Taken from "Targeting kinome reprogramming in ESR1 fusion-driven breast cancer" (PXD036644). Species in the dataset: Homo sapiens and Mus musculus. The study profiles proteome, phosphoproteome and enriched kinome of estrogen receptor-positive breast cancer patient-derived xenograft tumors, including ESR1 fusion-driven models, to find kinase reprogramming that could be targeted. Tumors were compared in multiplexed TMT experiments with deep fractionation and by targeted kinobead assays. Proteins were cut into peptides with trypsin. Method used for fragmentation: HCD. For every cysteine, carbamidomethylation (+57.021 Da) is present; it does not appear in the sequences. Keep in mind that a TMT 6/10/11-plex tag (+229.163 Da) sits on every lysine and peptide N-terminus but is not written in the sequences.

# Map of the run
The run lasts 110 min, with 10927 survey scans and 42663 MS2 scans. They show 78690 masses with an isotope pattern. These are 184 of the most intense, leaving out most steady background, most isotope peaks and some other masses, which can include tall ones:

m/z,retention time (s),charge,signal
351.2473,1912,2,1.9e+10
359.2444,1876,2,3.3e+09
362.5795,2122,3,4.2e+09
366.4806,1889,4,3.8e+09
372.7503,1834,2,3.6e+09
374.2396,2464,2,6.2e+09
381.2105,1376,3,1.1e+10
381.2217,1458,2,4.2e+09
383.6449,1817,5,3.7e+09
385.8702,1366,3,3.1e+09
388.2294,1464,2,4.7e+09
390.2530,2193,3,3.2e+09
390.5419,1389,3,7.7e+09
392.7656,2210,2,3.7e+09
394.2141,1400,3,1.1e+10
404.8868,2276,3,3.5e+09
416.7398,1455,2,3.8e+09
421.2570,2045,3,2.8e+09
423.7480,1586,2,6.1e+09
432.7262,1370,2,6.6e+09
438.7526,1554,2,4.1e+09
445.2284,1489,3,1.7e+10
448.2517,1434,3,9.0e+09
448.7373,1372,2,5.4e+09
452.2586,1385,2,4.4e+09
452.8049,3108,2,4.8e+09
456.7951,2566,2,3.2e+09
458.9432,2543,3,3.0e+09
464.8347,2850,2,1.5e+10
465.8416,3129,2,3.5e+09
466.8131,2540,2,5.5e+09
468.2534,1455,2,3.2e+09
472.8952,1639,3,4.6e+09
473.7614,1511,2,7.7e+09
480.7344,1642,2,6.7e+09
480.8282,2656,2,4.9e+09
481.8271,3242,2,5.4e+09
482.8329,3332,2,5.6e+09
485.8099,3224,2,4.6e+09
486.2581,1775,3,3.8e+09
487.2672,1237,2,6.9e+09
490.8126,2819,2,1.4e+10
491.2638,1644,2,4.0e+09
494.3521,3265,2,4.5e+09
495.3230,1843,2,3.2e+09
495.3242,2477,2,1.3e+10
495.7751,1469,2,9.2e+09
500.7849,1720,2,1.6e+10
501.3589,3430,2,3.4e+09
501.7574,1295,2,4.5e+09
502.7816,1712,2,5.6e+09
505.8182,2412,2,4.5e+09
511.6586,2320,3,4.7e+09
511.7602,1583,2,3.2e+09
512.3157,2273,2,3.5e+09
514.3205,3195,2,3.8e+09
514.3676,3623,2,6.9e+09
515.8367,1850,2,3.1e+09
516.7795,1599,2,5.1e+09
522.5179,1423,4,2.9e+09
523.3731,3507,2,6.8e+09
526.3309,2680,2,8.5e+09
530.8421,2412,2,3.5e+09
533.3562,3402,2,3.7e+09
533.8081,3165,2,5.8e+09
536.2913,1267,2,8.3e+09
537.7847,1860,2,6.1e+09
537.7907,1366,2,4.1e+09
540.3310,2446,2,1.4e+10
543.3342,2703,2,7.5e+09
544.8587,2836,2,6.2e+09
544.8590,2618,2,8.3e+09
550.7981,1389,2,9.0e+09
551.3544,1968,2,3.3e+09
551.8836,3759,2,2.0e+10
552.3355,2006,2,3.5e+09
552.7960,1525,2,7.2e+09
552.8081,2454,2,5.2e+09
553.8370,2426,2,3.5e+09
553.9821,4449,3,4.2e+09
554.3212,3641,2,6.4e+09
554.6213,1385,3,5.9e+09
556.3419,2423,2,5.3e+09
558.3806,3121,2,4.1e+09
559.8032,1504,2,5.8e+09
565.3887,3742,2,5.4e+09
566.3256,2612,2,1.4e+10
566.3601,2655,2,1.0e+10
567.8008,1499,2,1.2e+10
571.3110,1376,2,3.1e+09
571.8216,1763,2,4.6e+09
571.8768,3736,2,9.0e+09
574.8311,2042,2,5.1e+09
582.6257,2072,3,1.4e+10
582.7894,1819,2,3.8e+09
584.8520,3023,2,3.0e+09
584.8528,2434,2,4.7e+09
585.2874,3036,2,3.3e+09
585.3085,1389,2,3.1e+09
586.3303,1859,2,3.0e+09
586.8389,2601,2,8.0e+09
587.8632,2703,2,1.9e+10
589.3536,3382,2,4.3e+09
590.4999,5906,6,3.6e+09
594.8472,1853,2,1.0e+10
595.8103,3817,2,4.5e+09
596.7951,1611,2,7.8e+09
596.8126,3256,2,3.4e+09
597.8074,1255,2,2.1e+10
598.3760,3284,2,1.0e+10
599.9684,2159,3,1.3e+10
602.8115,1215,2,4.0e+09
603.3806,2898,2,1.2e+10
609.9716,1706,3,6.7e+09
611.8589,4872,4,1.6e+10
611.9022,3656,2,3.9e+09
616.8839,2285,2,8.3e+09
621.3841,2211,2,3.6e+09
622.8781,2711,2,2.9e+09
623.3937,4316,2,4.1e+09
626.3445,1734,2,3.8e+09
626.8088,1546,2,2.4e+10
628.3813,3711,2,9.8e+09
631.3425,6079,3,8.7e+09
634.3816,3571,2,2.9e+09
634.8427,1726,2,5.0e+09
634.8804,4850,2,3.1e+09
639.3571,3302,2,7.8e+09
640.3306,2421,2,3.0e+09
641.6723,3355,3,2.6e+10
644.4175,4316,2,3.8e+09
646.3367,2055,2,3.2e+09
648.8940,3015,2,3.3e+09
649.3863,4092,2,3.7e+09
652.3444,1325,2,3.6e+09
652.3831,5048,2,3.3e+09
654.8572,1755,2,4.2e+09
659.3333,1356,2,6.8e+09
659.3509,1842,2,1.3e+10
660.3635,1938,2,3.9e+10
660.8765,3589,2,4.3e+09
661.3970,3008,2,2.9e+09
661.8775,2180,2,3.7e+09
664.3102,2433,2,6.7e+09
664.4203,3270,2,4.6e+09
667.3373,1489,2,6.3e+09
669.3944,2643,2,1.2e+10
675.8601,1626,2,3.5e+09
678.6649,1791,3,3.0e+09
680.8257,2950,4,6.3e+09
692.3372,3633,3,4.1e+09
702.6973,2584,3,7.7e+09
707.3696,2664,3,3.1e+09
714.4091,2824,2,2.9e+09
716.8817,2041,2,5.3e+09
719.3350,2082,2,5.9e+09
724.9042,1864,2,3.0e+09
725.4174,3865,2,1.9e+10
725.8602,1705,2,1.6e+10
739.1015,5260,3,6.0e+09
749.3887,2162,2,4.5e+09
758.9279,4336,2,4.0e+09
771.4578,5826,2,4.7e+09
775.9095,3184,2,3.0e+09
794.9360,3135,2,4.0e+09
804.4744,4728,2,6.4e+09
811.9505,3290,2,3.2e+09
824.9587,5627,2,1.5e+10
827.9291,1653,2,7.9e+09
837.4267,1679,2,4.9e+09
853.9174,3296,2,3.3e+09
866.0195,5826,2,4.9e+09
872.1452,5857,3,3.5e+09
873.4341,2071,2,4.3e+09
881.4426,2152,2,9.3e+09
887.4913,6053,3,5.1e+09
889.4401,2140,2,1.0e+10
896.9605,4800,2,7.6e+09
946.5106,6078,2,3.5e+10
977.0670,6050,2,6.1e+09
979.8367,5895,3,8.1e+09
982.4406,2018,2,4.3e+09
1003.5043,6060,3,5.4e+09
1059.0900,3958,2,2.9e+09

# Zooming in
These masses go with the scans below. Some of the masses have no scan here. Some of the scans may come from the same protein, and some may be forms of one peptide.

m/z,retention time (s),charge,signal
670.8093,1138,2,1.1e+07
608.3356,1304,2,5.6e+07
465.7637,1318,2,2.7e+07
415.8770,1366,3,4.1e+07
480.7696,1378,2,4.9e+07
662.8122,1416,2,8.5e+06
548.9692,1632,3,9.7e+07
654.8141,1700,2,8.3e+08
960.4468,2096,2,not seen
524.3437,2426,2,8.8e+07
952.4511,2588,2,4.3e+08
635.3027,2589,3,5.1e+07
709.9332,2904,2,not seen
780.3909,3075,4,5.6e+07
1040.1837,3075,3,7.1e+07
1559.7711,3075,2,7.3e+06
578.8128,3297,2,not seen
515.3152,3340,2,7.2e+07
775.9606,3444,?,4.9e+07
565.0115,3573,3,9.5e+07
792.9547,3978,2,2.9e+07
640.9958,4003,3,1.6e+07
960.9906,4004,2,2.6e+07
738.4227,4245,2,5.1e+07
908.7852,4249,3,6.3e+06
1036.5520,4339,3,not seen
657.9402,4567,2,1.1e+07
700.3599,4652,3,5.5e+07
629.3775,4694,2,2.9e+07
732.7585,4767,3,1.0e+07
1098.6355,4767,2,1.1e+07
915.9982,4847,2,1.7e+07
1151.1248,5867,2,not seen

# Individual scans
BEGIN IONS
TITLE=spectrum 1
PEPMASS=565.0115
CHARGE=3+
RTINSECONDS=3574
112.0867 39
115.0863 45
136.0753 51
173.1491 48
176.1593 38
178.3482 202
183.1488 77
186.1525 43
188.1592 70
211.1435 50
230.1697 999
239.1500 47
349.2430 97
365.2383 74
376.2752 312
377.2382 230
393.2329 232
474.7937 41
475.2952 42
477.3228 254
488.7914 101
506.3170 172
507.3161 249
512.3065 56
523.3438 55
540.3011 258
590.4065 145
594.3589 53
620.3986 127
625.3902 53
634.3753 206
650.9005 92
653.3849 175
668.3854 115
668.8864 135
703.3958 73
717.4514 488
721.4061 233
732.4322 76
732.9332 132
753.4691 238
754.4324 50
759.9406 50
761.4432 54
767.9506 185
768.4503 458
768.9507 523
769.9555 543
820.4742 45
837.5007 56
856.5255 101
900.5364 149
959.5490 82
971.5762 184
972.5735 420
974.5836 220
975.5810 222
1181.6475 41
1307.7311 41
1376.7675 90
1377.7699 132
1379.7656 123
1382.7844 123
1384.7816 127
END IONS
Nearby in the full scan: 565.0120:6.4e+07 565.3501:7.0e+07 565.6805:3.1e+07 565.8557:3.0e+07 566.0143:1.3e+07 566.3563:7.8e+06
Peak identities: y1 at 376.2752, y2 at 507.3161, y3 at 620.3986, y4 at 717.4514, y8 2+ at 594.3589, y9 2+ at 650.9005, b1 at 393.2329, b2 at 506.3170, b3 at 634.3753, b4 at 721.4061, b5 at 820.4742, b6 2+ at 488.7914, y5-NH3 at 856.5255, b4-H2O at 703.3958, b6-NH3 at 959.5490, a1 at 365.2383, imm. R-NH3 at 112.0867, imm. Y at 136.0753, whole tag at 230.1697
Top candidate: YLQSVRPLMK (prob. 99%)
From: Carnitine O-palmitoyltransferase 1, liver isoform (CPT1A, P50416)

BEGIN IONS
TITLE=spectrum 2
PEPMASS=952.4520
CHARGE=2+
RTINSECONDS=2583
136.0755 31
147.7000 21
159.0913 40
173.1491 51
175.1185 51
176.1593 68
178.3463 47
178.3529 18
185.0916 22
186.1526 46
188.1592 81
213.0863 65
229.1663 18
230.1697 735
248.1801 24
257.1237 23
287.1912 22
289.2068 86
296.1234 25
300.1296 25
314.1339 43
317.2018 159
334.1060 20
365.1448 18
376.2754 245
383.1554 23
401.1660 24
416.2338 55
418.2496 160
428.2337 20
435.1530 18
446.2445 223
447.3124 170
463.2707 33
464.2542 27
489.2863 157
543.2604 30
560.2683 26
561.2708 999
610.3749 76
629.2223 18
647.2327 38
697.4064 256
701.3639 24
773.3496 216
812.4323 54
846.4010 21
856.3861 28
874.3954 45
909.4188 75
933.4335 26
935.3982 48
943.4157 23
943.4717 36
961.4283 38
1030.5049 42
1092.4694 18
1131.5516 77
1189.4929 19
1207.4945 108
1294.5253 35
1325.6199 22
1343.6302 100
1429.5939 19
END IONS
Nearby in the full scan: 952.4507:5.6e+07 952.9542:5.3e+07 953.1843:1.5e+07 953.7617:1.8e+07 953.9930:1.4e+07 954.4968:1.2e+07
Peak identities: y1 at 376.2754, y2 at 447.3124, y3 at 610.3749, y4 at 697.4064, y5 at 812.4323, y6 at 943.4717, y7 at 1030.5049, y8 at 1131.5516, y10 at 1343.6302, b1 at 317.2018, b2 at 446.2445, b3 at 561.2708, b5 at 773.3496, b6 at 874.3954, b7 at 961.4283, b8 at 1092.4694, b9 at 1207.4945, b10 at 1294.5253, y10-H2O at 1325.6199, b2-H2O at 428.2337, b3-H2O at 543.2604, b6-H2O at 856.3861, b7-H2O at 943.4157, b9-H2O at 1189.4929, a1 at 289.2068, a2 at 418.2496, a6 at 846.4010, a7 at 933.4335, int(DP-CO) at 185.0916, int(DP) at 213.0863, int(PDT-H2O) at 296.1234, int(PDT) at 314.1339, int(SMD) at 334.1060, int(PDTS) at 401.1660, int(DTSM) at 435.1530, int(PDTSMD) at 647.2327, imm. Y at 136.0755, whole tag at 230.1697
Top candidate: SEDPDTSMDSYAK (prob. 99%)
From: Carnitine O-palmitoyltransferase 1, liver isoform (CPT1A, P50416)

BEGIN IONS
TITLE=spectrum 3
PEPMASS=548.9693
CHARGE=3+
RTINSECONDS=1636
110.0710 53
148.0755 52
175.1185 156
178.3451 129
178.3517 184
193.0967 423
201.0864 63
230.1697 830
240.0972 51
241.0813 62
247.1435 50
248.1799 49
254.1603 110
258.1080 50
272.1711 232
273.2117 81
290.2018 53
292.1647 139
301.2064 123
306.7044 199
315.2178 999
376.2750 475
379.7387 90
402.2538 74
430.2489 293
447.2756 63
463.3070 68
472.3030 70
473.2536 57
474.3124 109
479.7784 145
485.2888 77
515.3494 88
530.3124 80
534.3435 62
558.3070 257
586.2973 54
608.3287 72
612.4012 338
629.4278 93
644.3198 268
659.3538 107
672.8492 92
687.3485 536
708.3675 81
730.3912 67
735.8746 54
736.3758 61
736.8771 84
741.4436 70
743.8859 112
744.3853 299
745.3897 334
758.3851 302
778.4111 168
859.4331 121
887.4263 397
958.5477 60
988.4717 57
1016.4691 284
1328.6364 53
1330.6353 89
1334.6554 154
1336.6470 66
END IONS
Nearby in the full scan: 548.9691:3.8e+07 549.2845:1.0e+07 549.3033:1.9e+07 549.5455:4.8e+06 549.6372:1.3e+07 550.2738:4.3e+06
Peak identities: y1 at 376.2750, y3 at 629.4278, y3 2+ at 315.2178, y4 2+ at 379.7387, y6 at 958.5477, y6 2+ at 479.7784, y8 2+ at 608.3287, y9 2+ at 672.8492, b1 at 301.2064, b2 at 430.2489, b3 at 558.3070, b4 at 687.3485, b5 at 758.3851, b6 at 887.4263, b7 at 1016.4691, y2-NH3 at 515.3494, y3-NH3 at 612.4012, y3-NH3 2+ at 306.7044, y4-NH3 at 741.4436, a1 at 273.2117, a2 at 402.2538, a3 at 530.3124, a4 at 659.3538, a5 at 730.3912, a6 at 859.4331, a7 at 988.4717, int(EA) at 201.0864, int(EQ-H2O) at 240.0972, int(PR) at 254.1603, int(EQ) at 258.1080, whole tag at 230.1697
Top candidate: AEQEAEEPRK (prob. 99%)
From: SH2 domain-containing protein 4A (SH2D4A, Q9H788)

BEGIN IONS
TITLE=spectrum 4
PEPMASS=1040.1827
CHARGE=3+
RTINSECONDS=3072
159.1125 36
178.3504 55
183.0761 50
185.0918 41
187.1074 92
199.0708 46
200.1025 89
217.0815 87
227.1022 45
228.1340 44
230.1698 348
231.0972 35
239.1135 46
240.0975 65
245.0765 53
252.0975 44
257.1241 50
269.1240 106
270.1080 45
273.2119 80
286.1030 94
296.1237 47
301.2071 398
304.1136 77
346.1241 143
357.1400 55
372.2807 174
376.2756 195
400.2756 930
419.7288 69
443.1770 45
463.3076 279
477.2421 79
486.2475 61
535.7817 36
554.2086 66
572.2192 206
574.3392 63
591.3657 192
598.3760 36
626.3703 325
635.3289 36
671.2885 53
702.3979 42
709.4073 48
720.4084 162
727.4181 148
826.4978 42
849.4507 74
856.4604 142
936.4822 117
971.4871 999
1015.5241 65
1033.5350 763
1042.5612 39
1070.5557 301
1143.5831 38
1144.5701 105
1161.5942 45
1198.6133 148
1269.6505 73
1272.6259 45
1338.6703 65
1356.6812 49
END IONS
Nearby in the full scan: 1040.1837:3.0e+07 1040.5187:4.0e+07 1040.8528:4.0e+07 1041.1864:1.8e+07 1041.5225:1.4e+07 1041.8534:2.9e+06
Peak identities: y1 at 376.2756, y2 at 463.3076, y3 at 591.3657, y4 at 720.4084, y5 at 849.4507, y6 at 936.4822, y7 at 1033.5350, y8 at 1161.5942, b1 at 301.2071, b2 at 400.2756, b4 at 626.3703, b5 at 727.4181, b6 at 856.4604, b7 at 971.4871, b8 at 1070.5557, b9 at 1198.6133, b10 at 1269.6505, b11 at 1356.6812, y3-NH3 at 574.3392, y4-H2O at 702.3979, y7-H2O at 1015.5241, y8-H2O at 1143.5831, y8-NH3 at 1144.5701, y9-NH3 at 1272.6259, b5-H2O at 709.4073, b11-H2O at 1338.6703, a1 at 273.2119, a2 at 372.2807, a4 at 598.3760, a8 at 1042.5612, int(SV-CO) at 159.1125, int(PS) at 185.0918, int(SV) at 187.1074, int(DT-H2O) at 199.0708, int(QA) at 200.1025, int(DT) at 217.0815, int(PE) at 227.1022, int(VQ) at 228.1340, int(ET) at 231.0972, int(ED) at 245.0765, int(QQ) at 257.1241, int(SDT-H2O) at 286.1030, int(SDT) at 304.1136, int(TED) at 346.1241, int(PSEE) at 443.1770, int(PETED) at 572.2192, int(PETEDV) at 671.2885, whole tag at 230.1698
Top candidate: AVPETEDVQASVSDTAQQPSEEQSK (prob. 99%)
From: AN1-type zinc finger protein 6 (ZFAND6, Q6FIF0)

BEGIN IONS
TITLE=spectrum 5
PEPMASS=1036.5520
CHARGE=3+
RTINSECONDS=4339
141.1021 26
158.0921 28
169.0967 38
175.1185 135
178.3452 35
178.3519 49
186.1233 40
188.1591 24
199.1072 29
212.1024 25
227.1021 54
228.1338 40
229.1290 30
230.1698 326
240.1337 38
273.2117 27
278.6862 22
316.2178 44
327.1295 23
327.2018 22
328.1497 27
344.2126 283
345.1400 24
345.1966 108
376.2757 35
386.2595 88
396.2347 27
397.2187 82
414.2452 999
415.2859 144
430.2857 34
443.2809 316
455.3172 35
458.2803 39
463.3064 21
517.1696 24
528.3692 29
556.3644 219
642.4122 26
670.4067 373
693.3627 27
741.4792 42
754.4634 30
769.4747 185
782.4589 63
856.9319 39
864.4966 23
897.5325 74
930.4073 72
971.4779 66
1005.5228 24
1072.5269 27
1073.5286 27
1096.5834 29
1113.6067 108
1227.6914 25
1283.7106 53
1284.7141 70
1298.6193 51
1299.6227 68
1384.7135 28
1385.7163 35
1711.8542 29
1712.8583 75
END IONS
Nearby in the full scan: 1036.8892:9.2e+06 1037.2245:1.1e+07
Peak identities: y1 at 175.1185, y4 at 414.2452, y9 at 930.4073, y11 at 1384.7135, y14 at 1711.8542, b1 at 344.2126, b2 at 443.2809, b3 at 556.3644, b4 at 670.4067, b5 at 769.4747, b6 at 897.5325, b8 at 1113.6067, b10 at 1283.7106, y1-NH3 at 158.0921, y2-NH3 at 229.1290, y4-H2O at 396.2347, y4-NH3 at 397.2187, b8-NH3 at 1096.5834, a1 at 316.2178, a2 at 415.2859, a3 at 528.3692, a4 at 642.4122, a5 at 741.4792, int(PA-CO) at 141.1021, int(PA) at 169.0967, int(TP) at 199.1072, int(PE) at 227.1021, int(IN) at 228.1338, int(PAA) at 240.1337, int(QTD-H2O) at 327.1295, int(VIN) at 327.2018, int(PET) at 328.1497, int(QTD) at 345.1400, int(PK) at 455.3172, int(PSCGD) at 517.1696, int(PETPK) at 782.4589, whole tag at 230.1698, b10 13C at 1284.7141, y11 13C at 1385.7163
Top candidate: NVINVQTDLGIPETPKPSCGDPAAR (prob. 99%)
From: Receptor-type tyrosine-protein phosphatase C (Ptprc, P06800, Mus musculus)

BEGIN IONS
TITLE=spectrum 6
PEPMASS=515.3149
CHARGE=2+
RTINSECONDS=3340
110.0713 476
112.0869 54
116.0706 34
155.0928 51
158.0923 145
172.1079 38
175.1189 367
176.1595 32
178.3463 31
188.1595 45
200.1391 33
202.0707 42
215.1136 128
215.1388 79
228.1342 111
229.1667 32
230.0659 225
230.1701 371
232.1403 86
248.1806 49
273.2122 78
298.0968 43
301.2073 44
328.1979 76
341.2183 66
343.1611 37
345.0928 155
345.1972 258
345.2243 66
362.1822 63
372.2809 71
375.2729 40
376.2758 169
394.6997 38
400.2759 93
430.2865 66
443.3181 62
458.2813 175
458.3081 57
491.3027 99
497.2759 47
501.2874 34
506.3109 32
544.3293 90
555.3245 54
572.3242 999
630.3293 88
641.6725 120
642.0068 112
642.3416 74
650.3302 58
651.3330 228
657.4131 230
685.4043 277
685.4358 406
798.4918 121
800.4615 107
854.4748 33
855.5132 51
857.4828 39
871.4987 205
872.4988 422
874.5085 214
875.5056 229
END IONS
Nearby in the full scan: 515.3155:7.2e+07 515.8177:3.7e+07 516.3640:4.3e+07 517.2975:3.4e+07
Peak identities: y1 at 175.1189, y2 at 232.1403, y3 at 345.2243, y4 at 458.3081, y6 at 685.4358, b1 at 345.1972, b2 at 458.2813, b3 at 572.3242, b4 at 685.4043, b5 at 798.4918, b6 at 855.5132, y1-NH3 at 158.0923, y2-NH3 at 215.1136, y3-NH3 at 328.1979, y5-NH3 at 555.3245, a2 at 430.2865, a3 at 544.3293, a4 at 657.4131, precursor-H2O 2+ at 506.3109, int(LN-CO) at 200.1391, int(LN) at 228.1342, int(LNI) at 341.2183, imm. R-NH3 at 112.0869, whole tag at 230.1701
Top candidate: DLNILGR (prob. 99%)
From: CTD small phosphatase-like protein 2 (CTDSPL2, Q05D32)

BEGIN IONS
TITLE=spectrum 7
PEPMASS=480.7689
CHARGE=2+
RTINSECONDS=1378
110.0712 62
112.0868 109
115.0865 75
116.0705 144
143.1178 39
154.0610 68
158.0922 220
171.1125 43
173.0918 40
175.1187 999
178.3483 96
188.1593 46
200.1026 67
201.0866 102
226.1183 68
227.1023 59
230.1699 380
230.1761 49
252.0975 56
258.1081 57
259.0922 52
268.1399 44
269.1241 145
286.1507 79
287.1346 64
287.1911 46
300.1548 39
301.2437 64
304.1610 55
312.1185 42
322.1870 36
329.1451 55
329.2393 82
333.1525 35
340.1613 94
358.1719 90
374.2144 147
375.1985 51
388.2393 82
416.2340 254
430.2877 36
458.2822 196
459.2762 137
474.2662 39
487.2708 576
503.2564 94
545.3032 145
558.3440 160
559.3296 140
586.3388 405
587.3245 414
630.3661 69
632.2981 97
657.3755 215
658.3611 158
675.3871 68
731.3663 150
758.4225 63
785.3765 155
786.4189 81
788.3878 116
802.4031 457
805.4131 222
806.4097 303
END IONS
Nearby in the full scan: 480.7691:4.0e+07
Peak identities: y1 at 175.1187, y2 at 304.1610, y3 at 375.1985, y4 at 474.2662, y5 at 545.3032, b1 at 287.1911, b2 at 416.2340, b3 at 487.2708, b4 at 586.3388, b5 at 657.3755, b6 at 786.4189, y1-NH3 at 158.0922, y2-H2O at 286.1507, y2-NH3 at 287.1346, y3-NH3 at 358.1719, a2 at 388.2393, a3 at 459.2762, a4 at 558.3440, a6 at 758.4225, int(AV-CO) at 143.1178, int(AV) at 171.1125, int(EA-CO) at 173.0918, int(EA) at 201.0866, int(EAV) at 300.1548, imm. R-NH3 at 112.0868, whole tag at 230.1699
Top candidate: GEAVAER (prob. 99%)
From: Phosphatidylinositol 4-phosphate 3-kinase C2 domain-containing subunit beta (PIK3C2B, O00750)

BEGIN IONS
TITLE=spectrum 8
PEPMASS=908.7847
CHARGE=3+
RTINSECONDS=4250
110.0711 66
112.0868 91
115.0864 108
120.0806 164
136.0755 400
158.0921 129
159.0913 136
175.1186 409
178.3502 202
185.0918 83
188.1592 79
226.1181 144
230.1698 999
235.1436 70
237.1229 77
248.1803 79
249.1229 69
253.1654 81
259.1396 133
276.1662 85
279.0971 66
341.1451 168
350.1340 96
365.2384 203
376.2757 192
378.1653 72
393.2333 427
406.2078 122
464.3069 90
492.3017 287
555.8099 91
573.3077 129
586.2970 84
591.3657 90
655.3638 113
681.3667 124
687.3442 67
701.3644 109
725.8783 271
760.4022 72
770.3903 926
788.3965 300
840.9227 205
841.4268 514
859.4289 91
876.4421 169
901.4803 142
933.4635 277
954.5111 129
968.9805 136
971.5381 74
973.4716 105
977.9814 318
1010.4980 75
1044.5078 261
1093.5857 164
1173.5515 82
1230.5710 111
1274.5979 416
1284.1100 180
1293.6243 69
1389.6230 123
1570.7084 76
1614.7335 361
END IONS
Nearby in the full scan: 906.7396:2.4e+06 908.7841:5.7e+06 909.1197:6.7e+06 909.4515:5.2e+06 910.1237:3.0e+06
Peak identities: y1 at 175.1186, y2 at 276.1662, y4 at 586.2970, y5 at 687.3442, y6 at 788.3965, y7 at 859.4289, y8 at 973.4716, y9 at 1044.5078, y10 at 1173.5515, y11 at 1274.5979, y12 at 1389.6230, y14 at 1614.7335, y17 2+ at 977.9814, b1 at 393.2333, b2 at 492.3017, b3 at 655.3638, b4 at 770.3903, b5 at 841.4268, b6 at 954.5111, b7 2+ at 555.8099, b10 2+ at 725.8783, b12 2+ at 840.9227, b13 2+ at 876.4421, b14 2+ at 933.4635, b15 2+ at 968.9805, y1-NH3 at 158.0921, y2-NH3 at 259.1396, y3-NH3 at 406.2078, b7-NH3 at 1093.5857, b16-H2O 2+ at 1010.4980, a1 at 365.2384, a2 at 464.3069, int(PQ) at 226.1181, int(FT) at 249.1229, int(YD) at 279.0971, int(PQD) at 341.1451, int(YDA) at 350.1340, int(VYD) at 378.1653, imm. R-NH3 at 112.0868, imm. F at 120.0806, imm. Y at 136.0755, whole tag at 230.1698
Top candidate: YVYDALRPQDTEANATTYFTR (prob. 99%)
From: Phosphatidylinositol 4-phosphate 3-kinase C2 domain-containing subunit beta (PIK3C2B, O00750)

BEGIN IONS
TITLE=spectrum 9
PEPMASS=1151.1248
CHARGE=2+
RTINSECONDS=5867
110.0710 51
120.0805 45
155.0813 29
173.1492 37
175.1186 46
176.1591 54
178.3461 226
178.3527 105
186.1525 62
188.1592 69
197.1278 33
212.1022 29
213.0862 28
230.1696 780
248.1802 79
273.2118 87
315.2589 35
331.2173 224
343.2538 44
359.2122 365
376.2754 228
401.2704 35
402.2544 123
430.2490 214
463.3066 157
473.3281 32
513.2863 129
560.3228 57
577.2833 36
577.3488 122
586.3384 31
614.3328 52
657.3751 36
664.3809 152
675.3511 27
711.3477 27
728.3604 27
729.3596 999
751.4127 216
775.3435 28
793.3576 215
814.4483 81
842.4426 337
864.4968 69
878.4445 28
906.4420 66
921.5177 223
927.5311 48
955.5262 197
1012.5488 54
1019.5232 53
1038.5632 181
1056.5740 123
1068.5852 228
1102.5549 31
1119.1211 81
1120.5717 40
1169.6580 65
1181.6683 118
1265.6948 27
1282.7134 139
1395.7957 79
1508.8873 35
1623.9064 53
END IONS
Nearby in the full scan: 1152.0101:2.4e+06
Peak identities: y1 at 376.2754, y2 at 463.3066, y3 at 577.3488, y4 at 664.3809, y5 at 751.4127, y6 at 864.4968, y7 at 921.5177, y8 at 1068.5852, y9 at 1181.6683, y10 at 1282.7134, y11 at 1395.7957, y12 at 1508.8873, y13 at 1623.9064, b1 at 359.2122, b2 at 430.2490, b3 at 577.2833, b5 at 793.3576, b6 at 906.4420, b7 at 1019.5232, b8 at 1120.5717, y3-NH3 at 560.3228, y10-NH3 at 1265.6948, b3-CH4SO at 513.2863, b4-CH4SO at 614.3328, b5-CH4SO at 729.3596, b5-H2O at 775.3435, b6-CH4SO at 842.4426, b7-CH4SO at 955.5262, b8-CH4SO at 1056.5740, b8-H2O at 1102.5549, b9-CH4SO at 1169.6580, a1 at 331.2173, a2 at 402.2544, a6 at 878.4445, precursor-CH4SO 2+ at 1119.1211, imm. F at 120.0805, whole tag at 230.1696
Top candidate: EAM[Oxidation]TDIITLFGLSSNSK (prob. 99%)
From: Carnitine O-palmitoyltransferase 1, liver isoform (CPT1A, P50416)

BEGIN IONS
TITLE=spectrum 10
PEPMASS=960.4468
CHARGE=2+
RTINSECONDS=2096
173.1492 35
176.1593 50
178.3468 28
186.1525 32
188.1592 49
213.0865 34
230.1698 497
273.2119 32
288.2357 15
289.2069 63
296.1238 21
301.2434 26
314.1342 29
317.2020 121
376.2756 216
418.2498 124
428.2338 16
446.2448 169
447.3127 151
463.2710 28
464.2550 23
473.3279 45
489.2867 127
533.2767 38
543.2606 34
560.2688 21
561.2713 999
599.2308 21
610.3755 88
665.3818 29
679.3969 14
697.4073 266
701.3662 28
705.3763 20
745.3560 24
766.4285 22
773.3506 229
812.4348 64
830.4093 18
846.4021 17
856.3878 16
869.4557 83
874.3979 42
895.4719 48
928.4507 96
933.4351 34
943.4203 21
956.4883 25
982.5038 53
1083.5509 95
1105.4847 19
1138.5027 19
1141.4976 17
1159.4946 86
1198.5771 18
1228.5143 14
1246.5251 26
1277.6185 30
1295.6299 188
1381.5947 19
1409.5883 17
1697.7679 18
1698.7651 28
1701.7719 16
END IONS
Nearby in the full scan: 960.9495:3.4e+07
Against scan 2, this peptide measures about 15.99 Da heavier. The peaks in common include scan 2's b3, b5, b6, y1, y2, y3, y4 and y5.
Peak identities: y1 at 376.2756, y2 at 447.3127, y3 at 610.3755, y4 at 697.4073, y5 at 812.4348, b1 at 317.2020, b2 at 446.2448, b3 at 561.2713, b5 at 773.3506, b6 at 874.3979, y4-H2O at 679.3969, y6-CH4SO at 895.4719, y7-CH4SO at 982.5038, y8-CH4SO at 1083.5509, y9-CH4SO at 1198.5771, y10-CH4SO at 1295.6299, b2-H2O at 428.2338, b3-H2O at 543.2606, b6-H2O at 856.3878, b7-H2O at 943.4203, b9-CH4SO at 1159.4946, b10-CH4SO at 1246.5251, b11-CH4SO at 1409.5883, a1 at 289.2069, a2 at 418.2498, a3 at 533.2767, a5 at 745.3560, a6 at 846.4021, precursor-CH4SO 2+ at 928.4507, int(DP) at 213.0865, int(PDT-H2O) at 296.1238, int(PDT) at 314.1342, whole tag at 230.1698
Top candidate: SEDPDTSM[Oxidation]DSYAK (prob. 99%)
From: Carnitine O-palmitoyltransferase 1, liver isoform (CPT1A, P50416)

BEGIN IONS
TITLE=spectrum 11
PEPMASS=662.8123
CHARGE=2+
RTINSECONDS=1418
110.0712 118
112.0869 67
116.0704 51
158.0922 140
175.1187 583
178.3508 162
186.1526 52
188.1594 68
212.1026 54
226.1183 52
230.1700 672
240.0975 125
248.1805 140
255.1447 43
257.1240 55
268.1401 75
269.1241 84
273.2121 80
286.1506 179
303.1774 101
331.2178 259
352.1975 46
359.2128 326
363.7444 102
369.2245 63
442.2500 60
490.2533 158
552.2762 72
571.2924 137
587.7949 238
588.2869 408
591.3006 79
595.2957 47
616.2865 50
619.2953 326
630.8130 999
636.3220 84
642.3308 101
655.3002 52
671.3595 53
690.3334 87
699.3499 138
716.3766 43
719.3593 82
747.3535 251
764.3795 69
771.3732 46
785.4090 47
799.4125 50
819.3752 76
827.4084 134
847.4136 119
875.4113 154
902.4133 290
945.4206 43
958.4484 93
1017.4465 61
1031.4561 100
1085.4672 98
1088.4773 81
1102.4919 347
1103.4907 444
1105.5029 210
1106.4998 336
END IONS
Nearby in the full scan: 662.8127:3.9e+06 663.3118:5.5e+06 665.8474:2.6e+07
Peak identities: y1 at 175.1187, y2 at 303.1774, b1 at 359.2128, b2 at 490.2533, b3 at 619.2953, b4 at 747.3535, b5 at 875.4113, y1-NH3 at 158.0922, y2-NH3 at 286.1506, y5-CH4SO at 642.3308, y6-CH4SO at 771.3732, y7-CH4SO at 902.4133, b6-CH4SO at 958.4484, a1 at 331.2178, a3 at 591.3006, a4 at 719.3593, a5 at 847.4136, precursor-CH4SO 2+ at 630.8130, imm. R-NH3 at 112.0869, whole tag at 230.1700
Top candidate: EMEQQM[Oxidation]QR (prob. 99%)
From: Carnitine O-palmitoyltransferase 1, liver isoform (CPT1A, P50416)

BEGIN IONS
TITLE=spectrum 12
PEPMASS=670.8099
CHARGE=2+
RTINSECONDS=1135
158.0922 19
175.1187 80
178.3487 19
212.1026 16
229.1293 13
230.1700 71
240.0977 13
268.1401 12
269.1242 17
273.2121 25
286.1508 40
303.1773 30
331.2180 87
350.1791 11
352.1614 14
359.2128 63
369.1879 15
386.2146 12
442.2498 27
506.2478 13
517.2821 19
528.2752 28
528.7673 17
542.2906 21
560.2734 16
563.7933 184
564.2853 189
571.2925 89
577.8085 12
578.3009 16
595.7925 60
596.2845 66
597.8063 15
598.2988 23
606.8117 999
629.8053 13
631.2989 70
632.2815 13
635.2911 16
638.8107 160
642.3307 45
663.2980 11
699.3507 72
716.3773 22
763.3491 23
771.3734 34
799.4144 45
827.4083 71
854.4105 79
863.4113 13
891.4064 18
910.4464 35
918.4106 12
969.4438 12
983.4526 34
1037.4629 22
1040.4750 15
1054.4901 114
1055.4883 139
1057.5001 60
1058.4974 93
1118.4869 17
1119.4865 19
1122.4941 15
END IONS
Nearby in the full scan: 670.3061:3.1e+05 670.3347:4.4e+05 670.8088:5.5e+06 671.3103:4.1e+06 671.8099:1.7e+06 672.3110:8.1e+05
Against scan 11, this peptide measures about 16.00 Da heavier. The peaks in common include that scan's b1, y1 and y2. Shifted by that mass: that scan's b2 to 506.2478, b3 to 635.2911, b4 to 763.3491, b5 to 891.4064.
Peak identities: y1 at 175.1187, y2 at 303.1773, b1 at 359.2128, b2 at 506.2478, b3 at 635.2911, b4 at 763.3491, b5 at 891.4064, y1-NH3 at 158.0922, y2-NH3 at 286.1508, y3-CH4SO at 386.2146, y5-CH4SO at 642.3307, y6-CH4SO at 771.3734, y7-CH4SO at 918.4106, b2-CH4SO at 442.2498, b3-CH4SO at 571.2925, b4-CH4SO at 699.3507, b5-CH4SO at 827.4083, a1 at 331.2180, a5 at 863.4113, precursor-CH4SO 2+ at 638.8107, whole tag at 230.1700
Top candidate: EM[Oxidation]EQQM[Oxidation]QR (prob. 90%)
From: Carnitine O-palmitoyltransferase 1, liver isoform (CPT1A, P50416)

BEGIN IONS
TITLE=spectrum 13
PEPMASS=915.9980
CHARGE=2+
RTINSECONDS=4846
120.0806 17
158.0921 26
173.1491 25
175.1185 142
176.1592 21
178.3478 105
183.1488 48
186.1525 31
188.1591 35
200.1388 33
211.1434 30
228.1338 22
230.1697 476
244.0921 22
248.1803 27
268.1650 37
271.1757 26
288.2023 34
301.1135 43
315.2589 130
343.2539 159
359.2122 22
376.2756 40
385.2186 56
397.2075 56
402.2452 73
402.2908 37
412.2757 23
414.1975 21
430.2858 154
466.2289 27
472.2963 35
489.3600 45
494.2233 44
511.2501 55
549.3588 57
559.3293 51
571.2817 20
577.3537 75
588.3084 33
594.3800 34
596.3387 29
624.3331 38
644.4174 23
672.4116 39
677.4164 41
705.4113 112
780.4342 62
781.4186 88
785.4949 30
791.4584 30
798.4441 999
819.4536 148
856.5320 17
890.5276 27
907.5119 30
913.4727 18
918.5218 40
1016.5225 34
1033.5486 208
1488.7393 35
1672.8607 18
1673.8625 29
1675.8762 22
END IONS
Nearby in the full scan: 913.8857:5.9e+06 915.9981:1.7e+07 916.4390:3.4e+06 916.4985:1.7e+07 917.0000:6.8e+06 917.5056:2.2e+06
Peak identities: y1 at 175.1185, y2 at 288.2023, y3 at 402.2452, y5 at 588.3084, y7 at 798.4441, y8 at 913.4727, y13 at 1488.7393, b1 at 343.2539, b2 at 430.2858, b3 at 577.3537, b4 at 705.4113, b5 at 819.4536, b6 at 918.5218, b7 at 1033.5486, y1-NH3 at 158.0921, y2-NH3 at 271.1757, y3-NH3 at 385.2186, y5-NH3 at 571.2817, y7-H2O at 780.4342, y7-NH3 at 781.4186, b2-H2O at 412.2757, b7-NH3 at 1016.5225, a1 at 315.2589, a2 at 402.2908, a3 at 549.3588, a4 at 677.4164, a5 at 791.4584, a6 at 890.5276, int(PL-CO) at 183.1488, int(NI-CO) at 200.1388, int(PL) at 211.1434, int(NI) at 228.1338, int(EN) at 244.0921, int(PLG) at 268.1650, int(GEN) at 301.1135, int(PLGE) at 397.2075, int(LGEN) at 414.1975, int(PLGEN) at 511.2501, int(PLGENI) at 624.3331, imm. F at 120.0806, whole tag at 230.1697
Top candidate: LSFQNVDPLGENIR (prob. 99%)
From: Phosphatidylinositol 4-phosphate 3-kinase C2 domain-containing subunit beta (PIK3C2B, O00750)

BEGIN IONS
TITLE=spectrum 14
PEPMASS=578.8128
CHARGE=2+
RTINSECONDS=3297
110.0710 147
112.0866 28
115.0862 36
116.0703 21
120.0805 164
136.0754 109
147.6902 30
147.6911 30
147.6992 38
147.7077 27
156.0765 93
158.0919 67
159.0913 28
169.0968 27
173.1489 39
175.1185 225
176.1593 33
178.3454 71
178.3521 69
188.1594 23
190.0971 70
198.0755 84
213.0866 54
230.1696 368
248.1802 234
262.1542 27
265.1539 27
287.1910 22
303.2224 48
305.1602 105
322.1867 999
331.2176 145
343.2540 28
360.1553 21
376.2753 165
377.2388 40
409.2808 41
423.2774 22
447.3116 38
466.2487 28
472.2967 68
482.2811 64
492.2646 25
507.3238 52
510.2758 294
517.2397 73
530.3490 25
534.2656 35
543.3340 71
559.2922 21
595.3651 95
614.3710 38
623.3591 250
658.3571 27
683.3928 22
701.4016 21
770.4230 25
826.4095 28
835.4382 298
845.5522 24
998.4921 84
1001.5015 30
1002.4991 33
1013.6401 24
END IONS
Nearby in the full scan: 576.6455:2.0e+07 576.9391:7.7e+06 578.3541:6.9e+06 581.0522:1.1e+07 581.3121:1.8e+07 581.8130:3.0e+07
Peak identities: none
Top candidate: no reliable match

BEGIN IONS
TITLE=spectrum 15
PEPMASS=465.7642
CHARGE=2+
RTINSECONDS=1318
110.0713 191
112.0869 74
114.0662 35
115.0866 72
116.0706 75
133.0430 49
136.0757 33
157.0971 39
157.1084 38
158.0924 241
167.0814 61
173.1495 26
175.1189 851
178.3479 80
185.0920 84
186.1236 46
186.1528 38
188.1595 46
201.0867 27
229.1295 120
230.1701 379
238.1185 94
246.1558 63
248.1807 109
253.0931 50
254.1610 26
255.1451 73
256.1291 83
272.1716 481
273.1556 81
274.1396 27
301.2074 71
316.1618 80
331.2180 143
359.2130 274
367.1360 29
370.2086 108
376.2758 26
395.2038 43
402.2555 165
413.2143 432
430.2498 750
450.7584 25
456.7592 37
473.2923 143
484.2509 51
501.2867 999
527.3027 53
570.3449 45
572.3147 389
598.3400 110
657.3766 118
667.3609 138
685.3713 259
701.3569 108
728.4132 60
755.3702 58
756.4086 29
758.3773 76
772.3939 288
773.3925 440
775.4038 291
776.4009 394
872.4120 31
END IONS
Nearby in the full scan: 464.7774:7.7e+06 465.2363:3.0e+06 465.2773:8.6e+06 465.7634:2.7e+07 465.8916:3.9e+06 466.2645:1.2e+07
Peak identities: y1 at 175.1189, y2 at 246.1558, y6 at 572.3147, b1 at 359.2130, b2 at 430.2498, b3 at 501.2867, b4 at 598.3400, b5 at 685.3713, b6 at 756.4086, y1-H2O at 157.1084, y1-NH3 at 158.0924, y2-NH3 at 229.1295, y3-NH3 at 316.1618, y4-NH3 at 413.2143, y5-NH3 at 484.2509, b5-H2O at 667.3609, a1 at 331.2180, a2 at 402.2555, a3 at 473.2923, a4 at 570.3449, a5 at 657.3766, a6 at 728.4132, precursor-H2O 2+ at 456.7592, int(PS-CO) at 157.0971, int(PS-H2O) at 167.0814, int(PS) at 185.0920, int(APS-H2O) at 238.1185, int(APS) at 256.1291, imm. R-NH3 at 112.0869, whole tag at 230.1701
Top candidate: EAAPSAR (prob. 98%)
From: Phosphatidylinositol 4-phosphate 3-kinase C2 domain-containing subunit beta (PIK3C2B, O00750)

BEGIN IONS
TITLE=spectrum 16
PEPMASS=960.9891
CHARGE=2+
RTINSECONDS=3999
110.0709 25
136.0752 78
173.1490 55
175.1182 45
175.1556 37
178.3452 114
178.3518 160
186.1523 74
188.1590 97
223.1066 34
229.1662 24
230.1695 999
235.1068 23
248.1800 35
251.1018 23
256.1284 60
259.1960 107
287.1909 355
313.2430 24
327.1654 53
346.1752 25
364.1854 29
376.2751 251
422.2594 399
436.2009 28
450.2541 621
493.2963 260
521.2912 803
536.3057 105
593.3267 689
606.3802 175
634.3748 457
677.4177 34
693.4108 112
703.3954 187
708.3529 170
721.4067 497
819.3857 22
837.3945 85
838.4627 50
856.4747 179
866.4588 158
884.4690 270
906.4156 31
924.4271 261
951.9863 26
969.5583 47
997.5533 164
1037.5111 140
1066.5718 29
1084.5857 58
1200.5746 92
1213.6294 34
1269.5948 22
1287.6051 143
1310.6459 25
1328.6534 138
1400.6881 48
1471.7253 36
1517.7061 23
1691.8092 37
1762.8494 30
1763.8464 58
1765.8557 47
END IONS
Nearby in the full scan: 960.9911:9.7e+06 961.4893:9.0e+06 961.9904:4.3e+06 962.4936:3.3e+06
Peak identities: y1 at 376.2751, y2 at 536.3057, y3 at 593.3267, y4 at 708.3529, y5 at 837.3945, y6 at 924.4271, y7 at 1037.5111, y8 at 1200.5746, y9 at 1287.6051, y10 at 1400.6881, y11 at 1471.7253, b1 at 287.1909, b2 at 450.2541, b3 at 521.2912, b4 at 634.3748, b5 at 721.4067, b6 at 884.4690, b7 at 997.5533, b8 at 1084.5857, b9 at 1213.6294, b10 at 1328.6534, y5-H2O at 819.3857, y6-H2O at 906.4156, y9-H2O at 1269.5948, b5-H2O at 703.3954, b6-H2O at 866.4588, b8-H2O at 1066.5718, b10-H2O at 1310.6459, a1 at 259.1960, a2 at 422.2594, a3 at 493.2963, a4 at 606.3802, a5 at 693.4108, a6 at 856.4747, a7 at 969.5583, precursor-H2O 2+ at 951.9863, int(SY-CO) at 223.1066, int(YA) at 235.1068, int(SY) at 251.1018, int(LSY-H2O) at 346.1752, int(LSY) at 364.1854, imm. Y at 136.0752, whole tag at 230.1695
Top candidate: GYALSYLSEDGCK (prob. 99%)
From: SH2 domain-containing protein 4A (SH2D4A, Q9H788)

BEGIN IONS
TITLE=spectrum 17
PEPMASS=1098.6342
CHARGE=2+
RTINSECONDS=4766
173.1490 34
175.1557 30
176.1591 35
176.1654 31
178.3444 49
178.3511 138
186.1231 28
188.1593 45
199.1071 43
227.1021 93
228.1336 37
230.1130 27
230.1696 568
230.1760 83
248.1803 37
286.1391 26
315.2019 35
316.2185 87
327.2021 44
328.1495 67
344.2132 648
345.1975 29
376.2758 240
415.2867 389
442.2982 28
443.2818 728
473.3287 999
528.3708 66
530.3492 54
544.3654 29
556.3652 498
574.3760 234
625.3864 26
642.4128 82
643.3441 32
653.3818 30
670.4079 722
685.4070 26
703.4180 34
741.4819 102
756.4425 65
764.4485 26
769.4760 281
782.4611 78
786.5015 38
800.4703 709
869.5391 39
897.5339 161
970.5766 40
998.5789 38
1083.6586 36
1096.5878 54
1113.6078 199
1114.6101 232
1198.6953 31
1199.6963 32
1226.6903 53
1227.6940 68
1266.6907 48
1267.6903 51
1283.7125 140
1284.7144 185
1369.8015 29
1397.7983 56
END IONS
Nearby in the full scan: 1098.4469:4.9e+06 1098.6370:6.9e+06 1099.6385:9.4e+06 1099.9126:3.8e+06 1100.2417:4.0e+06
Against scan 5, the neutral mass is about 911.38 Da lighter. The peaks in common include scan 5's b1, b2, b3, b4, b5, b6, b8 and b10. Shifted by that mass: that scan's y11 to 473.3287 (y2 here), y14 to 800.4703 (y5 here).
Peak identities: y1 at 376.2758, y2 at 473.3287, y3 at 574.3760, y4 at 703.4180, y5 at 800.4703, y7 at 970.5766, y8 at 1083.6586, y9 at 1198.6953, b1 at 344.2132, b2 at 443.2818, b3 at 556.3652, b4 at 670.4079, b5 at 769.4760, b6 at 897.5339, b7 at 998.5789, b8 at 1113.6078, b9 at 1226.6903, b10 at 1283.7125, y4-H2O at 685.4070, y5-H2O at 782.4611, b4-NH3 at 653.3818, b8-NH3 at 1096.5878, b10-NH3 at 1266.6907, a1 at 316.2185, a2 at 415.2867, a3 at 528.3708, a4 at 642.4128, a5 at 741.4819, a6 at 869.5391, int(TP) at 199.1071, int(PE) at 227.1021, int(IN) at 228.1336, int(QT) at 230.1130, int(DLG) at 286.1391, int(VIN) at 327.2021, int(PET) at 328.1495, whole tag at 230.1696, b8 13C at 1114.6101, y9 13C at 1199.6963, b9 13C at 1227.6940, b10-NH3 13C at 1267.6903, b10 13C at 1284.7144
Top candidate: NVINVQTDLGIPETPK (prob. 99%)
From: Receptor-type tyrosine-protein phosphatase C (Ptprc, P06800, Mus musculus)

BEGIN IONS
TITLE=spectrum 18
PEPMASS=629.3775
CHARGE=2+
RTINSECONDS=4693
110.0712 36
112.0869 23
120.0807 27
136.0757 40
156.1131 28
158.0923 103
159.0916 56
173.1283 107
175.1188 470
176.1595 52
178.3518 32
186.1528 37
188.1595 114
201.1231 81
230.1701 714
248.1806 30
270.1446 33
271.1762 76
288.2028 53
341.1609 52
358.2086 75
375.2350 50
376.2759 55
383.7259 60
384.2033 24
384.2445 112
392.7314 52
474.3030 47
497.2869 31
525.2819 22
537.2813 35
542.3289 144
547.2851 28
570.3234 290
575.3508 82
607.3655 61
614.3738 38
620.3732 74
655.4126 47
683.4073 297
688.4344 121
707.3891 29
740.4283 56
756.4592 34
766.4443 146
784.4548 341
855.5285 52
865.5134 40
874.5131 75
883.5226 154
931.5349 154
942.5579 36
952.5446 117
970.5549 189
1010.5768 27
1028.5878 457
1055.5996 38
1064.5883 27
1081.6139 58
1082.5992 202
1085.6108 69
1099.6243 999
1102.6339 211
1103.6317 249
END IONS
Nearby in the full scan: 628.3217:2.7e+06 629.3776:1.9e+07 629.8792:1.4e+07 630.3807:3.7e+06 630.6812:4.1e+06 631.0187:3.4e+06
Peak identities: y1 at 175.1188, y2 at 288.2028, y3 at 375.2350, y4 at 474.3030, y5 at 575.3508, y6 at 688.4344, y7 at 874.5131, y8 at 931.5349, b2 at 384.2445, b3 at 570.3234, b4 at 683.4073, b5 at 784.4548, b6 at 883.5226, b7 at 970.5549, y1-NH3 at 158.0923, y2-NH3 at 271.1762, y3-NH3 at 358.2086, b5-H2O at 766.4443, b6-H2O at 865.5134, b7-H2O at 952.5446, a3 at 542.3289, a4 at 655.4126, a5 at 756.4592, a6 at 855.5285, a7 at 942.5579, precursor-H2O 2+ at 620.3732, int(TV-CO) at 173.1283, int(TV) at 201.1231, imm. R-NH3 at 112.0869, imm. W at 159.0916, whole tag at 230.1701
Top candidate: PGWLTVSLR (prob. 99%)
From: Delta(24)-sterol reductase (DHCR24, Q15392)

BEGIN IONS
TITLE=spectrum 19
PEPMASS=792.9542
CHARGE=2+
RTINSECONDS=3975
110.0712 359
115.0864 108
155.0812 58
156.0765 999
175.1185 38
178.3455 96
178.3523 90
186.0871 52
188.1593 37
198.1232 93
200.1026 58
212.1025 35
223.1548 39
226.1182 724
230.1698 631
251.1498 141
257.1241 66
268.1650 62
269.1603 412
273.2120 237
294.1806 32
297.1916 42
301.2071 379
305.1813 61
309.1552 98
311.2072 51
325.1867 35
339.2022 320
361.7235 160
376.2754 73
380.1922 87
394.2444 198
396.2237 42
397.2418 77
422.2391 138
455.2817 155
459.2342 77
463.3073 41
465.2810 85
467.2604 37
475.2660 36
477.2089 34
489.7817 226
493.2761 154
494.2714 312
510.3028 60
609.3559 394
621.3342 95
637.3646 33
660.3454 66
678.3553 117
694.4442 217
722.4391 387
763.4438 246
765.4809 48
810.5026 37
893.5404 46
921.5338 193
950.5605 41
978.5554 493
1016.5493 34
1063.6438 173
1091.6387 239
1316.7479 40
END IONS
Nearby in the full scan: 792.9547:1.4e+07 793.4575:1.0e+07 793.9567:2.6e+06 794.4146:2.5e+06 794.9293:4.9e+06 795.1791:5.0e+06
Peak identities: y1 at 156.0765, y2 at 269.1603, y4 at 494.2714, b1 at 301.2071, b3 at 455.2817, b5 at 609.3559, b6 at 722.4391, b8 at 921.5338, b9 at 978.5554, b10 at 1091.6387, b12 at 1316.7479, y2-H2O at 251.1498, y3-NH3 at 380.1922, y10-NH3 at 1016.5493, a1 at 273.2120, a6 at 694.4442, a8 at 893.5404, a9 at 950.5605, a10 at 1063.6438, int(PG) at 155.0812, int(QG) at 186.0871, int(PQ-CO) at 198.1232, int(AQ) at 200.1026, int(GPG) at 212.1025, int(PQ) at 226.1182, int(AQG) at 257.1241, int(PGL) at 268.1650, int(PGPG) at 309.1552, int(GPGL) at 325.1867, int(LPQ) at 339.2022, int(QGLP) at 396.2237, int(PGPGL) at 422.2391, int(PGLAQ) at 467.2604, int(PGPGLA) at 493.2761, imm. H at 110.0712, whole tag at 230.1698
Top candidate: APGPGLAQGLPQLH (prob. 99%)
From: Leucine-rich repeat-containing protein 47 (LRRC47, Q8N1G4)

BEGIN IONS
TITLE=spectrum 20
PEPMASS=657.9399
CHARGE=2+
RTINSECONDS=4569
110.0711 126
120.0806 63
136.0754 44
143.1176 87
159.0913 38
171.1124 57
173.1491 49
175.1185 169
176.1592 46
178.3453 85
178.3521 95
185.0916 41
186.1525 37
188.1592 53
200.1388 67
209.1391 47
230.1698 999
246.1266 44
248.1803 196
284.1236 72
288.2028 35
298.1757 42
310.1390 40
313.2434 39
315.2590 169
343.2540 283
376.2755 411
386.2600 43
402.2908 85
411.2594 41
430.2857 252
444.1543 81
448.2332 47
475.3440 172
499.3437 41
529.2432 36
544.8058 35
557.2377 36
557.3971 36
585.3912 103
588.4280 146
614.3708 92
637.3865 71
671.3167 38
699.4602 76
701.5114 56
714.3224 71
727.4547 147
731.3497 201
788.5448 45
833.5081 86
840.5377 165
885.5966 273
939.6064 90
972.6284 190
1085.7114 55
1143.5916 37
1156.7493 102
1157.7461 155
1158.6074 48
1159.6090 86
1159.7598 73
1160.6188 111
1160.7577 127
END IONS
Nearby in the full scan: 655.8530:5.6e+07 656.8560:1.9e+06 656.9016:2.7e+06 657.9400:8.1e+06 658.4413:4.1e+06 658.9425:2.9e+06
Peak identities: y1 at 376.2755, y2 at 475.3440, y3 at 588.4280, y4 at 701.5114, y5 at 788.5448, y6 at 885.5966, y7 at 972.6284, b1 at 343.2540, b2 at 430.2857, b4 at 614.3708, b5 at 727.4547, b6 at 840.5377, b7 at 939.6064, y5-NH3 2+ at 386.2600, a1 at 315.2590, a2 at 402.2908, a3 at 499.3437, a5 at 699.4602, int(PSL) at 298.1757, int(PSLL) at 411.2594, whole tag at 230.1698
Top candidate: LSPSLLVK (prob. 99%)
From: Phosphatidylinositol 4-phosphate 3-kinase C2 domain-containing subunit beta (PIK3C2B, O00750)

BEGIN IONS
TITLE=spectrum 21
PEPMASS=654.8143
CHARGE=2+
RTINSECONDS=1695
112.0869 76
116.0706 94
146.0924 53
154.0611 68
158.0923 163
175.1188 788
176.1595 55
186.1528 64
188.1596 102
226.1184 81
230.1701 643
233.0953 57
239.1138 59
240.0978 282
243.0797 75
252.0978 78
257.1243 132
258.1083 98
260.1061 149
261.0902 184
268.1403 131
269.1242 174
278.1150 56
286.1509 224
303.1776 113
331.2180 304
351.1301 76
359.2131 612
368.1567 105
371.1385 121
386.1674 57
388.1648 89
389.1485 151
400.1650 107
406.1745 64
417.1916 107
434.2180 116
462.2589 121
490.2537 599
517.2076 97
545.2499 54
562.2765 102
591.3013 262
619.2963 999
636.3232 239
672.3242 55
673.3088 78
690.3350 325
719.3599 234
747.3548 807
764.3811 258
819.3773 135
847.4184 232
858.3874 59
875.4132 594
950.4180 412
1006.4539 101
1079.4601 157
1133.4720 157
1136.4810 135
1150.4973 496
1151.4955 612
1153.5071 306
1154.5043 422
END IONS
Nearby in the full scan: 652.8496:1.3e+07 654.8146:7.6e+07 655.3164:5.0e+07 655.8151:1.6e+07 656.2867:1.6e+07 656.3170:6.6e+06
Compared with scan 11, this peptide measures about 16.00 Da lighter. Shared peaks include that scan's b1, b2, b3, b4, b5, y1 and y2.
Peak identities: y1 at 175.1188, y2 at 303.1776, y3 at 434.2180, y4 at 562.2765, y5 at 690.3350, y6 at 819.3773, y7 at 950.4180, b1 at 359.2131, b2 at 490.2537, b3 at 619.2963, b4 at 747.3548, b5 at 875.4132, b6 at 1006.4539, y1-NH3 at 158.0923, y2-NH3 at 286.1509, y3-NH3 at 417.1916, y4-NH3 at 545.2499, y5-NH3 at 673.3088, b5-NH3 at 858.3874, a1 at 331.2180, a2 at 462.2589, a3 at 591.3013, a4 at 719.3599, a5 at 847.4184, int(ME-CO) at 233.0953, int(EQ-H2O) at 240.0978, int(ME-H2O) at 243.0797, int(QQ) at 257.1243, int(EQ) at 258.1083, int(QM) at 260.1061, int(ME) at 261.0902, int(EQQ-H2O) at 368.1567, int(MEQ-H2O) at 371.1385, int(EQQ) at 386.1674, int(QQM) at 388.1648, int(MEQ) at 389.1485, int(MEQQ) at 517.2076, imm. R-NH3 at 112.0869, whole tag at 230.1701
Top candidate: EMEQQMQR (prob. 99%)
From: Carnitine O-palmitoyltransferase 1, liver isoform (CPT1A, P50416)

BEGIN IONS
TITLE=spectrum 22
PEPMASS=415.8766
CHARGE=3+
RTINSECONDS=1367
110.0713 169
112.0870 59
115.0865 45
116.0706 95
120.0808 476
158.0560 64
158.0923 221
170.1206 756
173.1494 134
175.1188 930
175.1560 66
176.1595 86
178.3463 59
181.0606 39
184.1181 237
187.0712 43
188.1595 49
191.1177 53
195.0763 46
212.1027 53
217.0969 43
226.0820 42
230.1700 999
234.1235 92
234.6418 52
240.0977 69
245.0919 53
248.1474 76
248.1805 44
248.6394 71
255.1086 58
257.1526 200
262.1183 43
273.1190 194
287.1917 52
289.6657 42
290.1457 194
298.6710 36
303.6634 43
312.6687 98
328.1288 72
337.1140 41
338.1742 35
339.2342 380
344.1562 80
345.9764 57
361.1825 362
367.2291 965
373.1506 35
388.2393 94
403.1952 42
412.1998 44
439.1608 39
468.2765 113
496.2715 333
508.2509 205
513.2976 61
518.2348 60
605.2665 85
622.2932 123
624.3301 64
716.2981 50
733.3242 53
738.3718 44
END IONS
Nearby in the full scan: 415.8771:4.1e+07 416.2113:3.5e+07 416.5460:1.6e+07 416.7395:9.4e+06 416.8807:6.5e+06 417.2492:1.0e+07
Peak identities: y1 at 175.1188, y2 at 290.1457, y3 at 361.1825, y4 at 508.2509, y5 at 622.2932, b1 at 367.2291, b1 2+ at 184.1181, b2 at 496.2715, b2 2+ at 248.6394, b3 at 624.3301, b3 2+ at 312.6687, b4 at 738.3718, y1-NH3 at 158.0923, y2-NH3 at 273.1190, y3-NH3 at 344.1562, y5-NH3 at 605.2665, y6-NH3 at 733.3242, b3-H2O 2+ at 303.6634, a1 at 339.2342, a2 at 468.2765, int(AD) at 187.0712, int(NF-CO) at 234.1235, int(NF) at 262.1183, imm. H at 110.0713, imm. R-NH3 at 112.0870, imm. F at 120.0808, whole tag at 230.1700
Top candidate: HEQNFADR (prob. 99%)
From: Cullin-9 (CUL9, Q8IWT3)

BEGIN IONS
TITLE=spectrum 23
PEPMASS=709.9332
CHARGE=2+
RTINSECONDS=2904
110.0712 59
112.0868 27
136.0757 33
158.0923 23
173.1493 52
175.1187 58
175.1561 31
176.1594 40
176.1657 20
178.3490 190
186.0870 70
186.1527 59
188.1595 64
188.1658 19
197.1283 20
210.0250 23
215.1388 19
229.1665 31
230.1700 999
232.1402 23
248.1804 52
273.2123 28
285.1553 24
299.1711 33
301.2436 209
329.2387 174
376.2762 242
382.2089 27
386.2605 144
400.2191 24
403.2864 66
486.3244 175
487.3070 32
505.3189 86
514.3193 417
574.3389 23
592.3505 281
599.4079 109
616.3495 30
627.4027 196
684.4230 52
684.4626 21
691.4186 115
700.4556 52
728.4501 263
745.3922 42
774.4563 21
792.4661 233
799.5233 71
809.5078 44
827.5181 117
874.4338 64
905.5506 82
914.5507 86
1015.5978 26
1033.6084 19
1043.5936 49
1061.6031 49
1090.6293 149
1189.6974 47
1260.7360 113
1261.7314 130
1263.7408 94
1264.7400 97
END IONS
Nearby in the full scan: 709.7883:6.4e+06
Peak identities: y1 at 376.2762, y2 at 505.3189, y3 at 592.3505, y4 at 691.4186, y5 at 792.4661, y6 at 905.5506, y7 at 1033.6084, y8 at 1090.6293, b1 at 329.2387, b2 at 386.2605, b3 at 514.3193, b4 at 627.4027, b5 at 728.4501, b6 at 827.5181, b7 at 914.5507, b8 at 1043.5936, y2-H2O at 487.3070, y3-H2O at 574.3389, y5-H2O at 774.4563, y7-H2O at 1015.5978, b6-H2O at 809.5078, a1 at 301.2436, a3 at 486.3244, a4 at 599.4079, a5 at 700.4556, a6 at 799.5233, int(GQ-CO) at 158.0923, int(GQ) at 186.0870, int(IT-H2O) at 197.1283, int(IT) at 215.1388, int(GQI) at 299.1711, int(GQIT) at 400.2191, whole tag at 230.1700
Top candidate: VGQITVSEK (prob. 99%)
From: Unconventional myosin-IXb (Myo9b, Q9QY06, Mus musculus)

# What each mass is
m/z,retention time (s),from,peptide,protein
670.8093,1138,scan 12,EM[Oxidation]EQQM[Oxidation]QR,CPT1A
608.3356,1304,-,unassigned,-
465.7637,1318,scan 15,EAAPSAR,PIK3C2B
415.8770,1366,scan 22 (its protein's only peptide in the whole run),HEQNFADR,CUL9 (rests on one peptide)
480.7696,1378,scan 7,GEAVAER,PIK3C2B
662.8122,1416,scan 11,EMEQQM[Oxidation]QR,CPT1A
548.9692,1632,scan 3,AEQEAEEPRK,SH2D4A
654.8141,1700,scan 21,EMEQQMQR,CPT1A
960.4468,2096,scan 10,SEDPDTSM[Oxidation]DSYAK,CPT1A
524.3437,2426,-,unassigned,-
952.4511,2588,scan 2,SEDPDTSMDSYAK,CPT1A
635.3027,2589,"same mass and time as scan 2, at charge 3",SEDPDTSMDSYAK,CPT1A
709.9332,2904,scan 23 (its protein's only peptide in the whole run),VGQITVSEK,Myo9b (rests on one peptide)
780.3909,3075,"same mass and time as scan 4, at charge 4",AVPETEDVQASVSDTAQQPSEEQSK,ZFAND6
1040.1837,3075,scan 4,AVPETEDVQASVSDTAQQPSEEQSK,ZFAND6
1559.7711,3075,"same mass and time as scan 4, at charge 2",AVPETEDVQASVSDTAQQPSEEQSK,ZFAND6
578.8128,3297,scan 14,unassigned,-
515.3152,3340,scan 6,DLNILGR,CTDSPL2
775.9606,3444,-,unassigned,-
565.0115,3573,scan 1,YLQSVRPLMK,CPT1A
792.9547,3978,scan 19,APGPGLAQGLPQLH,LRRC47
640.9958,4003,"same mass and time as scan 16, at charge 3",GYALSYLSEDGCK,SH2D4A
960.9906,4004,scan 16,GYALSYLSEDGCK,SH2D4A
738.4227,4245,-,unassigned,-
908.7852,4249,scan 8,YVYDALRPQDTEANATTYFTR,PIK3C2B
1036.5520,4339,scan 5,NVINVQTDLGIPETPKPSCGDPAAR,Ptprc
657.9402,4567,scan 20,LSPSLLVK,PIK3C2B
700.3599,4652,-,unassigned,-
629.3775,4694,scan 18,PGWLTVSLR,DHCR24
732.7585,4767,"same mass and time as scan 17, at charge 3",NVINVQTDLGIPETPK,Ptprc
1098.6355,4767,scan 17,NVINVQTDLGIPETPK,Ptprc
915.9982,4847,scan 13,LSFQNVDPLGENIR,PIK3C2B
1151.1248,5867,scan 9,EAM[Oxidation]TDIITLFGLSSNSK,CPT1A

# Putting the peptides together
- Scans 1, 2, 9, 10, 11, 12 and 21: 4 peptides of Carnitine O-palmitoyltransferase 1, liver isoform (CPT1A, P50416). These scans cover residues 186-195, 358-365, 429-441 and 756-772 of its 773 residues.
- Scans 3 and 16: 2 peptides of SH2 domain-containing protein 4A (SH2D4A, Q9H788). These scans cover residues 106-115 and 380-392 of its 454 residues.
- Scans 5 and 17: 2 peptides of Receptor-type tyrosine-protein phosphatase C (Ptprc, P06800, Mus musculus). These scans cover residues 366-390 of its 1293 residues.
- Scans 7, 8, 13, 15 and 20: 5 peptides of Phosphatidylinositol 4-phosphate 3-kinase C2 domain-containing subunit beta (PIK3C2B, O00750). These scans cover residues 1009-1015, 1040-1047, 1066-1079, 1298-1318 and 1439-1445 of its 1634 residues.